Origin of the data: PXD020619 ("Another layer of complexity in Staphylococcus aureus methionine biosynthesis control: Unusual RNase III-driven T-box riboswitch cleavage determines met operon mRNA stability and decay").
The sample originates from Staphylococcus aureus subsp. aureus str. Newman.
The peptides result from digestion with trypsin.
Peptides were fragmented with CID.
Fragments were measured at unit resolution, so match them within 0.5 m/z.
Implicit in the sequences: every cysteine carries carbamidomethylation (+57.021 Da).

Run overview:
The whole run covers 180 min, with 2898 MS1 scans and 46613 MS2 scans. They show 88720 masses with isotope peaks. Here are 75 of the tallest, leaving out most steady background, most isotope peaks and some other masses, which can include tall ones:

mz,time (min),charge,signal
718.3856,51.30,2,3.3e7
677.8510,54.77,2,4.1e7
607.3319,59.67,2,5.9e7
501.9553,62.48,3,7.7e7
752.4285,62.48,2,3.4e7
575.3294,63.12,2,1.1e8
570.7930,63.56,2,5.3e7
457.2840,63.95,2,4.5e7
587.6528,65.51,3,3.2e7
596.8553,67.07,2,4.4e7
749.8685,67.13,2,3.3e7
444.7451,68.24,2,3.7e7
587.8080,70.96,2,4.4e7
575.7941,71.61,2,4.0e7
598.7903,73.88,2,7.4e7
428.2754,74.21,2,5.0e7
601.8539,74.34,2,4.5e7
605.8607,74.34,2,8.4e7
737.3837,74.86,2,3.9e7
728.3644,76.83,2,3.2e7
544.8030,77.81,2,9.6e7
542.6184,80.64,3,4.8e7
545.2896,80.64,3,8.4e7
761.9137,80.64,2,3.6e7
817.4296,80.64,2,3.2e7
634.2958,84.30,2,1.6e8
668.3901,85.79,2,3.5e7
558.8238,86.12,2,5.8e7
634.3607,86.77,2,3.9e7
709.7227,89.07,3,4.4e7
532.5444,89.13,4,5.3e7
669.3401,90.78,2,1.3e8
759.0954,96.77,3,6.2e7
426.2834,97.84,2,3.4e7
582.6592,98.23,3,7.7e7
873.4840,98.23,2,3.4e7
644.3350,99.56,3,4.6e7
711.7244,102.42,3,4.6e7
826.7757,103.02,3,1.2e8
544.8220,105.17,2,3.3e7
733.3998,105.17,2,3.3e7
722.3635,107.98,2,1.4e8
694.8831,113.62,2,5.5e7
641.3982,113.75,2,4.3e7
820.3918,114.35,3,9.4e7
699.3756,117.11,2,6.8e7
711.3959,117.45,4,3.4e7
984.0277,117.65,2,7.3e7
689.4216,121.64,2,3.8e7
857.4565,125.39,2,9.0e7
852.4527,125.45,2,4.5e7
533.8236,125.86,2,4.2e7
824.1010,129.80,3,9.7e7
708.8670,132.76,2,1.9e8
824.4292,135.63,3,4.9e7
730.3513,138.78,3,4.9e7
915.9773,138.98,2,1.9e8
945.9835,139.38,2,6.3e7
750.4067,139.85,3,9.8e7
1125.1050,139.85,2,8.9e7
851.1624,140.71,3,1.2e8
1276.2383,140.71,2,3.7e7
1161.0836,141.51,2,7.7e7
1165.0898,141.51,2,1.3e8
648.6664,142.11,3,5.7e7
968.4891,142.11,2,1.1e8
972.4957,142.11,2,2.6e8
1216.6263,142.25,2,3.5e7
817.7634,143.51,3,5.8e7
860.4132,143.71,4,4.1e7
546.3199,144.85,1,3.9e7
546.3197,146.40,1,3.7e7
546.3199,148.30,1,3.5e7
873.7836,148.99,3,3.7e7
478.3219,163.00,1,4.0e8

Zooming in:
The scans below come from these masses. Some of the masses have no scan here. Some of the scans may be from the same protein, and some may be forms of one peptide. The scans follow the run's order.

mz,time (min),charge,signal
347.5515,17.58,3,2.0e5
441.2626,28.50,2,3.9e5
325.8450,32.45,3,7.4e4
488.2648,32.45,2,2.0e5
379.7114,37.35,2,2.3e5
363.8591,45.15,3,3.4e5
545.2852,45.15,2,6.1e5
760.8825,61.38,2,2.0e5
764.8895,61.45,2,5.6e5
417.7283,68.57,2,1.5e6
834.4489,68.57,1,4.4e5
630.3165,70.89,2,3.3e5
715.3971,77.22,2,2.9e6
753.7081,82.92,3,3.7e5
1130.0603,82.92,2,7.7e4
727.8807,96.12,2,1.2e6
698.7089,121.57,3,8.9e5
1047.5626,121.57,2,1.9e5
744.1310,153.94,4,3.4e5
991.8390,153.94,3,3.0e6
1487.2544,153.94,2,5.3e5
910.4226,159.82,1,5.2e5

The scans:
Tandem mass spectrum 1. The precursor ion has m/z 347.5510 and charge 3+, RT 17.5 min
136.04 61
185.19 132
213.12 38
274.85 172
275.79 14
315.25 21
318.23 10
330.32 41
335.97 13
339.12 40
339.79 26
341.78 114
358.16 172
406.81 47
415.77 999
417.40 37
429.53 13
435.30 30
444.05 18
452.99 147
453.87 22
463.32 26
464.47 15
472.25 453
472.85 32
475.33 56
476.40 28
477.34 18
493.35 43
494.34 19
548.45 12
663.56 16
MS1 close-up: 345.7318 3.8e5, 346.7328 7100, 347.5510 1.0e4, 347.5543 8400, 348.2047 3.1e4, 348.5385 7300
Assignment: K[+8.0142]AGIDINR[+10.0083]K[+8.0142] (high)
Assigned peaks: 435.30 y3, 548.45 y4, 274.85 y4++, 452.99 y8++, 493.35 b5, 475.33 b5-H2O, 341.78 p-H2O+++, 494.34 b5 isotope

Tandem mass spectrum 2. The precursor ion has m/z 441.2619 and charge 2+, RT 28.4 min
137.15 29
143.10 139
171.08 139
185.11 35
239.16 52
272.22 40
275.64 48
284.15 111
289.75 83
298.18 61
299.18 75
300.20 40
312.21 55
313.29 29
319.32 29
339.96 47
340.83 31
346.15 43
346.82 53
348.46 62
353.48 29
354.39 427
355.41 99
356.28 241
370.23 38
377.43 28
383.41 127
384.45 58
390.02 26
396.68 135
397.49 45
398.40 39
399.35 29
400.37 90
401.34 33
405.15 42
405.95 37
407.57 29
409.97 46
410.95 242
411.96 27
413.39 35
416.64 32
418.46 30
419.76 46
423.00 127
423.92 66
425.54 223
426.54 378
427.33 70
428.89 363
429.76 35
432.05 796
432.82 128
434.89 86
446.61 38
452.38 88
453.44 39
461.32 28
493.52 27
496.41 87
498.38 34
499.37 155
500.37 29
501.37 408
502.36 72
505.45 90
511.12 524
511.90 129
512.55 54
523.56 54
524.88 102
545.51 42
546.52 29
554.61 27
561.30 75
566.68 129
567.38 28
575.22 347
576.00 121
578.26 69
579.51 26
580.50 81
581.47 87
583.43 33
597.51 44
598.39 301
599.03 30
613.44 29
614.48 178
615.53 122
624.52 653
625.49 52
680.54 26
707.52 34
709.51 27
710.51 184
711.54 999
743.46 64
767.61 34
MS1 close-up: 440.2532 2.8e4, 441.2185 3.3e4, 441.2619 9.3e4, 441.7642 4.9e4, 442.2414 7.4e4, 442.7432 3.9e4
Assignment: AVLVETNK[+8.0142] (high)
Assigned peaks: 370.23 y3, 499.37 y4, 598.39 y5, 711.54 y6, 356.28 y6++, 171.08 b2, 284.15 b3, 383.41 b4, 613.44 b6, 581.47 y5-NH3, 709.51 b7-H2O, 710.51 b7-NH3, 143.10 a2, 432.05 p-H2O++, 500.37 y4 isotope

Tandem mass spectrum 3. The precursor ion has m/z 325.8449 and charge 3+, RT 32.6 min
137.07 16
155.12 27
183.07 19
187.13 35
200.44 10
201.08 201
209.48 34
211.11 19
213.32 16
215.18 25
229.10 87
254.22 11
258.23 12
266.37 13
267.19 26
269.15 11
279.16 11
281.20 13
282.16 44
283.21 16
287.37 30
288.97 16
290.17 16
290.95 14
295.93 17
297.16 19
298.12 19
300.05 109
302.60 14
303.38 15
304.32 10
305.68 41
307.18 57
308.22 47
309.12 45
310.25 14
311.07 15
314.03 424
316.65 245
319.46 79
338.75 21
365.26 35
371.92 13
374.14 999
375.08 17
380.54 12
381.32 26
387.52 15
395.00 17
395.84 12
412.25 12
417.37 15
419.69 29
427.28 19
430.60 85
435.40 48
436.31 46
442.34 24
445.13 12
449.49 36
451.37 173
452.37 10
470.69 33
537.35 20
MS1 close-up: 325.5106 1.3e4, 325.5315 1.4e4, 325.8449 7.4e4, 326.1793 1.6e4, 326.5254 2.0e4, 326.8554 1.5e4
Assignment: DLDVDK[+8.0142]PR[+10.0083] (high)
Assigned peaks: 282.16 y2, 267.19 y4++, 316.65 y5++, 374.14 y6++, 430.60 y7++, 229.10 b2, 201.08 a2

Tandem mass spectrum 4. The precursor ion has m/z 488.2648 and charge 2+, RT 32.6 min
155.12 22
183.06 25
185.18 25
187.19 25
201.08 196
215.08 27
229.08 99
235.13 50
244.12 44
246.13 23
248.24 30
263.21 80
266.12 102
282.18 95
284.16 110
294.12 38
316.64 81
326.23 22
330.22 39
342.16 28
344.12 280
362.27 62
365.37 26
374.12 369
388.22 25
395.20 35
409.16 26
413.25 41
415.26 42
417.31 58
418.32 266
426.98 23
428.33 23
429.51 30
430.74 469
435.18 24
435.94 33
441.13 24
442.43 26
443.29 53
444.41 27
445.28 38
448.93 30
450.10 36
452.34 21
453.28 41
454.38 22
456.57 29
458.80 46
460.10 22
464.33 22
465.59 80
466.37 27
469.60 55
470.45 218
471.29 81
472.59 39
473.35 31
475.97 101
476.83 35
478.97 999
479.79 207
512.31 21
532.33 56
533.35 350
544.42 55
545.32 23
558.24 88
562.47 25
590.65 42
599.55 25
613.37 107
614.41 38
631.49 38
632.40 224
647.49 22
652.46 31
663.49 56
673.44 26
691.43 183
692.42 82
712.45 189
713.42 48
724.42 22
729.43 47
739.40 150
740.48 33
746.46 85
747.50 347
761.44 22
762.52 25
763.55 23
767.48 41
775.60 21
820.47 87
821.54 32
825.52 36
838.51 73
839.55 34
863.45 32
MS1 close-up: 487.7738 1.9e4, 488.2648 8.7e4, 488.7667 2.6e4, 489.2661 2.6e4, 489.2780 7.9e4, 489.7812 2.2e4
Same neutral mass as scan 3, at another charge and at about the same time. The peaks in common include that scan's b2, y2, y5++, y6++ and y7++.
Assignment: DLDVDK[+8.0142]PR[+10.0083] (high)
Assigned peaks: 185.18 y1, 282.18 y2, 418.32 y3, 533.35 y4, 632.40 y5, 316.64 y5++, 747.50 y6, 374.12 y6++, 430.74 y7++, 229.08 b2, 344.12 b3, 443.29 b4, 558.24 b5, 729.43 y6-H2O, 326.23 b3-H2O, 201.08 a2, 478.97 p-H2O++

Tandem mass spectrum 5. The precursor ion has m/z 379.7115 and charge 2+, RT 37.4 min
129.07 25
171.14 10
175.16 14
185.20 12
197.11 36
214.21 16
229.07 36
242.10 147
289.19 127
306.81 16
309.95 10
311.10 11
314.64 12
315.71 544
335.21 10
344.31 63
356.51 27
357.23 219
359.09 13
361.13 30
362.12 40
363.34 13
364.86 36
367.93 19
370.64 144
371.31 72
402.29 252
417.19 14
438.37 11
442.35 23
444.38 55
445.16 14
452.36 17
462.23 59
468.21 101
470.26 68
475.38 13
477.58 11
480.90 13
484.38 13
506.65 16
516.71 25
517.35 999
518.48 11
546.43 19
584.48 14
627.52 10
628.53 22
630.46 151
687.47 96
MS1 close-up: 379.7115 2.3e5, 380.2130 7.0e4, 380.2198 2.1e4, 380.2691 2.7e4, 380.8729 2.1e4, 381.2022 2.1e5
Assignment: AGIDINR (high)
Assigned peaks: 289.19 y2, 402.29 y3, 517.35 y4, 630.46 y5, 315.71 y5++, 687.47 y6, 344.31 y6++, 129.07 b2, 242.10 b3, 357.23 b4, 470.26 b5, 442.35 a5, 370.64 p-H2O++, 518.48 y4 isotope

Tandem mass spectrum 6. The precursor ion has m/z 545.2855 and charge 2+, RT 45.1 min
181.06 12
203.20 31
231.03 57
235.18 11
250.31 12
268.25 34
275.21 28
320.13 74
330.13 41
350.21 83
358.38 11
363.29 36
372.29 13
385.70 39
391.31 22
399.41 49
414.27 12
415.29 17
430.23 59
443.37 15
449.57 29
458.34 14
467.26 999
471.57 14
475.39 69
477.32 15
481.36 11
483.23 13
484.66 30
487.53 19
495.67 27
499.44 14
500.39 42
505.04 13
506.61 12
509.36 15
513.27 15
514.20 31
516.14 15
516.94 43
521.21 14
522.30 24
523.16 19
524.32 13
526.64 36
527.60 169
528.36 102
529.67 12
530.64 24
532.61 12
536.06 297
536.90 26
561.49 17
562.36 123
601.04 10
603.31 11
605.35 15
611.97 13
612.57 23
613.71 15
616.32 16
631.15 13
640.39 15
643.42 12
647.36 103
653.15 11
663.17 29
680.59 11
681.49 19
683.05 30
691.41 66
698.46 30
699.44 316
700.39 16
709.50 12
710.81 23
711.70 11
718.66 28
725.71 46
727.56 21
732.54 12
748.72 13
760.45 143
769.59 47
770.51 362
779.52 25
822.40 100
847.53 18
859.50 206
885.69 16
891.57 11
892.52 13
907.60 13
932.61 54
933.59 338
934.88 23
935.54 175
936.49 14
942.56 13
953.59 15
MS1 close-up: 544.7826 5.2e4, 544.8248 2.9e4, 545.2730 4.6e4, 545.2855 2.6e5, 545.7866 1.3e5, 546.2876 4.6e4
Assignment: GVYAHYMLK[+8.0142] (high)
Assigned peaks: 268.25 y2, 399.41 y3, 562.36 y4, 699.44 y5, 350.21 y5++, 770.51 y6, 933.59 y7, 467.26 y7++, 516.94 y8++, 320.13 b3, 391.31 b4, 528.36 b5, 691.41 b6, 822.40 b7, 935.54 b8, 363.29 a4, 500.39 a5, 536.06 p-H2O++, 700.39 y5 isotope, 936.49 b8 isotope

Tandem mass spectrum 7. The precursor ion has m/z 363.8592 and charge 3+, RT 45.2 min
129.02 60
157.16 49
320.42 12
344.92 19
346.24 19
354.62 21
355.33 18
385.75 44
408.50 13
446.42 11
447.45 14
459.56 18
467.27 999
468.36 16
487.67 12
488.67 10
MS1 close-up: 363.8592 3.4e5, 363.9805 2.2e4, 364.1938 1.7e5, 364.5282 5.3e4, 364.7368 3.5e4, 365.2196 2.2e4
Assignment: GVYAHYMLK[+8.0142] (high)
Assigned peaks: 385.75 y6++, 467.27 y7++, 157.16 b2, 129.02 a2

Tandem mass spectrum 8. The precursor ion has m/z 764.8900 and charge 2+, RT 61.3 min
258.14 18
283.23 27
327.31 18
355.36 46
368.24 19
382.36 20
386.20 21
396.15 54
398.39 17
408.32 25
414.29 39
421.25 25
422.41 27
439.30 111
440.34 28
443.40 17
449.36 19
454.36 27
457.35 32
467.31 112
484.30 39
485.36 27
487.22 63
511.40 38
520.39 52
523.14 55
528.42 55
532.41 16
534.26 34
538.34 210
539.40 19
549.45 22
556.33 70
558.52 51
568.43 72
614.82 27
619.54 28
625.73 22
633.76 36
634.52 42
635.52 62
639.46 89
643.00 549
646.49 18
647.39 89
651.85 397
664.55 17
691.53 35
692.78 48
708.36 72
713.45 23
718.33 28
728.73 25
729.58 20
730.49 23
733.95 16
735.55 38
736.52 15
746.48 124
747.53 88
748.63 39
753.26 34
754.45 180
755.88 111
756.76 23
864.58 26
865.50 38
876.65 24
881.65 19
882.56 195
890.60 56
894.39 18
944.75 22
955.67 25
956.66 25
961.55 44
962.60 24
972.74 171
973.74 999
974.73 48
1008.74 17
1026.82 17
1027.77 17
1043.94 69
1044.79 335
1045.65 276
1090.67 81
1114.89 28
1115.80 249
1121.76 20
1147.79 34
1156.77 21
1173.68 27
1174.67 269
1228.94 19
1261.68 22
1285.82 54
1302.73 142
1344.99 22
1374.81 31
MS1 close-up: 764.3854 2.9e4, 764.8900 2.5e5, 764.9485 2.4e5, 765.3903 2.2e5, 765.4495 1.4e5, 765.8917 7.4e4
Assignment: IIQEYQDAEGNLK[+8.0142] (high)
Assigned peaks: 382.36 y3, 439.30 y4, 568.43 y5, 639.46 y6, 754.45 y7, 882.56 y8, 1045.65 y9, 1174.67 y10, 1302.73 y11, 651.85 y11++, 355.36 b3, 484.30 b4, 647.39 b5, 890.60 b7, 961.55 b8, 1090.67 b9, 1261.68 b11, 1374.81 b12, 422.41 y4-NH3, 864.58 y8-H2O, 865.50 y8-NH3, 643.00 y11-H2O++, 467.31 b4-NH3, 327.31 a3, 619.54 a5, 755.88 p-H2O++, 440.34 y4 isotope, 962.60 b8 isotope

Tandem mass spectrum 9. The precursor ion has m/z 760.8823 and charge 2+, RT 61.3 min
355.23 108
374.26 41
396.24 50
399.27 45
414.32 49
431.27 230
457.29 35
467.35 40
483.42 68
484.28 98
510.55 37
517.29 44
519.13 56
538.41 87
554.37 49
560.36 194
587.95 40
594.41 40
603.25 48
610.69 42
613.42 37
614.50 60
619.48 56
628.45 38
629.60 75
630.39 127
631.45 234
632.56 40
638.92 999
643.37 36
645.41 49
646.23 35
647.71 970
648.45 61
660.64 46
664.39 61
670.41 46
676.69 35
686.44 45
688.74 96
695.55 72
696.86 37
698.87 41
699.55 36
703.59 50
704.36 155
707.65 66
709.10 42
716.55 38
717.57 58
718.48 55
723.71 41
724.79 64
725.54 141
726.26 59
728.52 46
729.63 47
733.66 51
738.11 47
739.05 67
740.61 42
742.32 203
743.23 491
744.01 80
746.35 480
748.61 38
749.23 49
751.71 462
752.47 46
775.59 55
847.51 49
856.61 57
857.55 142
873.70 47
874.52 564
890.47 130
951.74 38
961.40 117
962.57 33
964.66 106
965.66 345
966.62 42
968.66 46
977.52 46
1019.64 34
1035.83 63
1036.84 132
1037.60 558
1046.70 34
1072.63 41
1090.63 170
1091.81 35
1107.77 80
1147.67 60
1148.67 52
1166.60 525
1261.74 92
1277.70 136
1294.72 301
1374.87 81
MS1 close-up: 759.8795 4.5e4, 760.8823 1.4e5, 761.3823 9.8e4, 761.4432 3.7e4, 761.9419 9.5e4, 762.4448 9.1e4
Against scan 8, the neutral mass is about 8.02 Da lighter. Recurring here: scan 8's b3, b4, b7, b8, b9, b11 and b12. Moved by the same mass: scan 8's y3 to 374.26, y4 to 431.27, y5 to 560.36, y6 to 631.45, y7 to 746.35.
Assignment: IIQEYQDAEGNLK (high)
Assigned peaks: 374.26 y3, 431.27 y4, 560.36 y5, 631.45 y6, 746.35 y7, 874.52 y8, 1037.60 y9, 1166.60 y10, 1294.72 y11, 704.36 y12++, 355.23 b3, 484.28 b4, 775.59 b6, 890.47 b7, 961.40 b8, 1090.63 b9, 1147.67 b10, 1261.74 b11, 1374.87 b12, 414.32 y4-NH3, 613.42 y6-H2O, 857.55 y8-NH3, 1277.70 y11-NH3, 638.92 y11-H2O++, 467.35 b4-NH3, 630.39 b5-NH3, 1072.63 b9-H2O, 619.48 a5, 647.71 y11++ or b5, 751.71 p-H2O++, 632.56 y6 isotope, 962.57 b8 isotope, 1091.81 b9 isotope

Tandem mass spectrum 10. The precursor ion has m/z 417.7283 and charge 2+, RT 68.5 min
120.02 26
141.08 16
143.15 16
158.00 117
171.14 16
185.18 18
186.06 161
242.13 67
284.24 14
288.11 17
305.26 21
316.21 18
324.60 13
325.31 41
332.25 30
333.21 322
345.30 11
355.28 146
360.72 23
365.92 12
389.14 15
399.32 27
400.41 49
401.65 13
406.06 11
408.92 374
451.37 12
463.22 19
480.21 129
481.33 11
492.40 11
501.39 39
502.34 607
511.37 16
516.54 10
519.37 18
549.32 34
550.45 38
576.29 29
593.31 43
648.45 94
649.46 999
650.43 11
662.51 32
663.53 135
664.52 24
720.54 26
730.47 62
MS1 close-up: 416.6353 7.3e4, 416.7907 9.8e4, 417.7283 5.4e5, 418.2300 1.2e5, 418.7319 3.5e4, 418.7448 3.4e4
Assignment: NAFFIGR[+10.0083] (high)
Assigned peaks: 242.13 y2, 355.28 y3, 502.34 y4, 649.46 y5, 325.31 y5++, 720.54 y6, 360.72 y6++, 186.06 b2, 333.21 b3, 480.21 b4, 593.31 b5, 576.29 b5-NH3, 158.00 a2, 305.26 a3, 408.92 p-H2O++, 120.02 Imm-F, 481.33 b4 isotope

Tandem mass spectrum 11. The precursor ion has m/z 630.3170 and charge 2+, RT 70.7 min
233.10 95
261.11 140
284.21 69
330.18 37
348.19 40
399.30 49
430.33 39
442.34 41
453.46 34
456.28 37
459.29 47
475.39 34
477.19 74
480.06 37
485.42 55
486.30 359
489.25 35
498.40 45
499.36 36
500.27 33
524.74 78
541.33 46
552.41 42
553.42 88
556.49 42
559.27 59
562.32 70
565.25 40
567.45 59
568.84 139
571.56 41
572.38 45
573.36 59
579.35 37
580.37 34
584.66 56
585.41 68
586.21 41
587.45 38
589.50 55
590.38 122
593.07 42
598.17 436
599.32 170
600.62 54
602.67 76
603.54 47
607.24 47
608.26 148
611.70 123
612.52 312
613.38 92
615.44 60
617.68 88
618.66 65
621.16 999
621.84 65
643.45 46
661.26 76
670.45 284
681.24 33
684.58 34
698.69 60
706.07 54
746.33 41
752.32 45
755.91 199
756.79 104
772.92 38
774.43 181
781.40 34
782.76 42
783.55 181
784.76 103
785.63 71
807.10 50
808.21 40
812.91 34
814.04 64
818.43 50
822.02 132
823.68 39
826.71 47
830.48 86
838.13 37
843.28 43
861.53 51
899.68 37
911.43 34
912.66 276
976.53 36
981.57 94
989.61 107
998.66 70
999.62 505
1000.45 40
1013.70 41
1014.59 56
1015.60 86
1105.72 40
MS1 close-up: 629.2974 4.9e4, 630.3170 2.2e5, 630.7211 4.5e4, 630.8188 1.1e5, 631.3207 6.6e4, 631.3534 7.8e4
Assignment: M[+15.9949]LSEIAISDEK[+8.0142] (high)
Assigned peaks: 284.21 y2, 399.30 y3, 486.30 y4, 670.45 y6, 783.55 y7, 912.66 y8, 999.62 y9, 261.11 b2, 348.19 b3, 477.19 b4, 590.38 b5, 774.43 b7, 861.53 b8, 976.53 b9, 981.57 y9-H2O, 330.18 b3-H2O, 459.29 b4-H2O, 572.38 b5-H2O, 643.45 b6-H2O, 233.10 a2, 621.16 p-H2O++, 1000.45 y9 isotope

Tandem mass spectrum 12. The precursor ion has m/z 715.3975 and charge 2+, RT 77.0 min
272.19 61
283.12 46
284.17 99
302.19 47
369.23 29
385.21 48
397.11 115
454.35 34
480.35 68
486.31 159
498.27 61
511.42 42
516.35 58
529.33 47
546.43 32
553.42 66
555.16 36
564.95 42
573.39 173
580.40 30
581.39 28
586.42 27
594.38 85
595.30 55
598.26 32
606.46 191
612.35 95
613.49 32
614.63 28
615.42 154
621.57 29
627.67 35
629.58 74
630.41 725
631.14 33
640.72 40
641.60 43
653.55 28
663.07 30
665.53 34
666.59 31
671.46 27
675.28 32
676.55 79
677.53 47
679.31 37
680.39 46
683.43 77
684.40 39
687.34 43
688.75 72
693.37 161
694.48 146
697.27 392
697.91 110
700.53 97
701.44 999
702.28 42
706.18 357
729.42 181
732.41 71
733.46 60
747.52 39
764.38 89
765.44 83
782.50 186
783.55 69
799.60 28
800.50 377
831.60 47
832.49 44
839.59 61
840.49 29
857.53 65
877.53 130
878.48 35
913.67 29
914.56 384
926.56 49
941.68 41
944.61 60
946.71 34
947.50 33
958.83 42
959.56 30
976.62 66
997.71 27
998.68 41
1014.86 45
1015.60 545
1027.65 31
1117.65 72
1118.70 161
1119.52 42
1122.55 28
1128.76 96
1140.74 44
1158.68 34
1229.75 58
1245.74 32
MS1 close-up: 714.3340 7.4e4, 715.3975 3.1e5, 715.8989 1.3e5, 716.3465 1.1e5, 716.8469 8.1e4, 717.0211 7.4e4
Assignment: SLTITNVAGSTLSR[+10.0083] (high)
Assigned peaks: 272.19 y2, 385.21 y3, 486.31 y4, 573.39 y5, 701.44 y7, 800.50 y8, 914.56 y9, 1015.60 y10, 1128.76 y11, 1229.75 y12, 615.42 y12++, 302.19 b3, 516.35 b5, 729.42 b7, 857.53 b9, 944.61 b10, 1158.68 b12, 1245.74 b13, 683.43 y7-H2O, 606.46 y12-H2O++, 284.17 b3-H2O, 498.27 b5-H2O, 839.59 b9-H2O, 926.56 b10-H2O, 1027.65 b11-H2O, 1140.74 b12-H2O, 612.35 b6-H2O or y6-H2O, 630.41 y6 or b6, 782.50 b8-H2O or y8-H2O, 706.18 p-H2O++, 702.28 y7 isotope

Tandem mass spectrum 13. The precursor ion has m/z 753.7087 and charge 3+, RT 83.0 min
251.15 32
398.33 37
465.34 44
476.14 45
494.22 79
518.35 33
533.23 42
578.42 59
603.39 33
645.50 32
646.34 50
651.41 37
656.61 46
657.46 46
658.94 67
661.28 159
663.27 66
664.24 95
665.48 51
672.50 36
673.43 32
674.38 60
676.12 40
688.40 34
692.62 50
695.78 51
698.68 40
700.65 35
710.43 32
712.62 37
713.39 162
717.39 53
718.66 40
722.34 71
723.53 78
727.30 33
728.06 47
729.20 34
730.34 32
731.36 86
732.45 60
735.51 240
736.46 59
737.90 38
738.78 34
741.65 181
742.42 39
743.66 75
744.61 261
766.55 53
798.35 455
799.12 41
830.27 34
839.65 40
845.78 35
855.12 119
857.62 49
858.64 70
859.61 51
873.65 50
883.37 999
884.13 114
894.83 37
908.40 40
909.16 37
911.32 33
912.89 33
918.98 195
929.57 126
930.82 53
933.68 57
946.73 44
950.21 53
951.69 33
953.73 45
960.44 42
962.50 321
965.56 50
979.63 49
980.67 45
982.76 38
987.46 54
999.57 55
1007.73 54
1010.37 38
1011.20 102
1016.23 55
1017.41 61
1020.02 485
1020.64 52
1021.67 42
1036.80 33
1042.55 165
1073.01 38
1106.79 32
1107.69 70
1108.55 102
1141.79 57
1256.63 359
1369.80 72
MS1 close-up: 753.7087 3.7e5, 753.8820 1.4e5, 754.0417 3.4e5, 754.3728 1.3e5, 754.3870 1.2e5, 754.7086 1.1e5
Assignment: GYDSAGIAVVNDDNTTVFK[+8.0142]EK[+8.0142] (high)
Assigned peaks: 713.39 y12++, 798.35 y14++, 855.12 y15++, 883.37 y16++, 918.98 y17++, 962.50 y18++, 1020.02 y19++, 494.22 b5, 664.24 b7, 735.51 b8, 1011.20 y19-H2O++, 646.34 b7-H2O, 717.39 b8-H2O, 736.46 b8 isotope

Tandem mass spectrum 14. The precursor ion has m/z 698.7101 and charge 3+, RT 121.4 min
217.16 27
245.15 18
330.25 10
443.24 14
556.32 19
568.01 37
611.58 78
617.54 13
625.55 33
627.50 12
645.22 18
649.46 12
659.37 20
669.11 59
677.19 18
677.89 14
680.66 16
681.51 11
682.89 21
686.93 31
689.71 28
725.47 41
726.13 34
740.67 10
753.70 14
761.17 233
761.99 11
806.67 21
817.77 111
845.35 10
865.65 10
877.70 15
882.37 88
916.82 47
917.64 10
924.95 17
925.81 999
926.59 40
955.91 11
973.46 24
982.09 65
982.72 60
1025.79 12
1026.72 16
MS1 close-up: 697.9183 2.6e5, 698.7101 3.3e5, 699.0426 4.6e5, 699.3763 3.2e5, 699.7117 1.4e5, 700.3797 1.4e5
Assignment: MLSEIAISDEKAFAQLVTK (high)
Assigned peaks: 659.37 y6, 806.67 y7, 568.01 y10++, 625.55 y11++, 669.11 y12++, 725.47 y13++, 761.17 y14++, 882.37 y16++, 925.81 y17++, 982.09 y18++, 217.16 a2, 817.77 y15++ or b15++

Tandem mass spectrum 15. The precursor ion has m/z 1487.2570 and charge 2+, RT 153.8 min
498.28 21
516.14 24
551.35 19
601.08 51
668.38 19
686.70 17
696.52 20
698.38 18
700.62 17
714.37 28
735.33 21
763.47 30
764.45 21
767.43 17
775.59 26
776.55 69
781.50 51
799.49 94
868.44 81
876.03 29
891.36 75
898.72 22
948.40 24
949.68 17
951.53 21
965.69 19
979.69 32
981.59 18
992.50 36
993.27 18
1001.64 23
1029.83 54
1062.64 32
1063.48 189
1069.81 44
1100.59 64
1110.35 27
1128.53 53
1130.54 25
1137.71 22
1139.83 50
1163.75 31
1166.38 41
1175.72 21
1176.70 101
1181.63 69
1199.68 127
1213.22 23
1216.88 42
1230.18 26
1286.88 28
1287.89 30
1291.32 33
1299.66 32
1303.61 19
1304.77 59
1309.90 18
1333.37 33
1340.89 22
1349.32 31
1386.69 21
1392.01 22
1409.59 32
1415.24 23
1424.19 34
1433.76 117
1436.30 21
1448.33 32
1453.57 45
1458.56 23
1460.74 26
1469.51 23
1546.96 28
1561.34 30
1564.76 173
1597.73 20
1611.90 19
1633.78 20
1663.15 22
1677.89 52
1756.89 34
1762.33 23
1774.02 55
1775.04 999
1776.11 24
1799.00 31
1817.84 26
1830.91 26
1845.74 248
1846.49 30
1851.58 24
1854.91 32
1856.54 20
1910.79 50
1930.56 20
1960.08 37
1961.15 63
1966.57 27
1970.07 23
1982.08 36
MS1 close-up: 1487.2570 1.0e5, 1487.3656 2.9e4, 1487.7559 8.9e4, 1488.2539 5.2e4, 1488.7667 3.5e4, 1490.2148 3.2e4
Assignment: VTTAIEAIVDDAPIMEQIATDFLETTR[+10.0083] (high)
Assigned peaks: 776.55 y6, 891.36 y7, 992.50 y8, 1063.48 y9, 1176.70 y10, 1304.77 y11, 1433.76 y12, 1564.76 y13, 1677.89 y14, 1775.04 y15, 1845.74 y16, 799.49 b8, 898.72 b9, 1128.53 b11, 1199.68 b12, 1982.08 b19, 498.28 y4-H2O, 1756.89 y15-H2O, 668.38 b7-H2O, 781.50 b8-H2O, 1181.63 b12-H2O, 1100.59 a11, 1776.11 y15 isotope

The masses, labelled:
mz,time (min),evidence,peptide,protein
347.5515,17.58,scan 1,K[+8.0142]AGIDINR[+10.0083]K[+8.0142],rplT
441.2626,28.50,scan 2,AVLVETNK[+8.0142],glmS
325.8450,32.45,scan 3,DLDVDK[+8.0142]PR[+10.0083],glmS
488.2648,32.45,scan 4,DLDVDK[+8.0142]PR[+10.0083],glmS
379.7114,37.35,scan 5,AGIDINR,rplT
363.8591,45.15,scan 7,GVYAHYMLK[+8.0142],glmS
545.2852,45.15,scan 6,GVYAHYMLK[+8.0142],glmS
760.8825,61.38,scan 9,IIQEYQDAEGNLK,glmS
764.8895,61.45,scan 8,IIQEYQDAEGNLK[+8.0142],glmS
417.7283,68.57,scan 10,NAFFIGR[+10.0083],glmS
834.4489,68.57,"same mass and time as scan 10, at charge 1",NAFFIGR[+10.0083],glmS
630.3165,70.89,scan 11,M[+15.9949]LSEIAISDEK[+8.0142],rplT
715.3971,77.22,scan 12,SLTITNVAGSTLSR[+10.0083],glmS
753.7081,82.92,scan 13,GYDSAGIAVVNDDNTTVFK[+8.0142]EK[+8.0142],glmS
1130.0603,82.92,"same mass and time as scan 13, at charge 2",GYDSAGIAVVNDDNTTVFK[+8.0142]EK[+8.0142],glmS
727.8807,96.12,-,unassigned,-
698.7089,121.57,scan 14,MLSEIAISDEKAFAQLVTK,rplT
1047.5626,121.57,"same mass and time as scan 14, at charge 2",MLSEIAISDEKAFAQLVTK,rplT
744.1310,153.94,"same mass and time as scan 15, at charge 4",VTTAIEAIVDDAPIMEQIATDFLETTR[+10.0083],glmS
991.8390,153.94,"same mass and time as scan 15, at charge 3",VTTAIEAIVDDAPIMEQIATDFLETTR[+10.0083],glmS
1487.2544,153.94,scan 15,VTTAIEAIVDDAPIMEQIATDFLETTR[+10.0083],glmS
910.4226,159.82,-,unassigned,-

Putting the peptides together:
- Scans 1, 5, 11 and 14: 4 peptides of Large ribosomal subunit protein bL20 (rplT, A6QHL2). These scans cover residues 85-112 of its 118 residues.
- Scans 2, 3, 4, 6, 7, 8, 9, 10, 12, 13 and 15: 8 peptides of Glutamine--fructose-6-phosphate aminotransferase [isomerizing] (glmS, P64227). These scans cover residues 28-48, 247-255, 267-279, 356-363, 368-381, 436-469 and 585-592 of its 601 residues.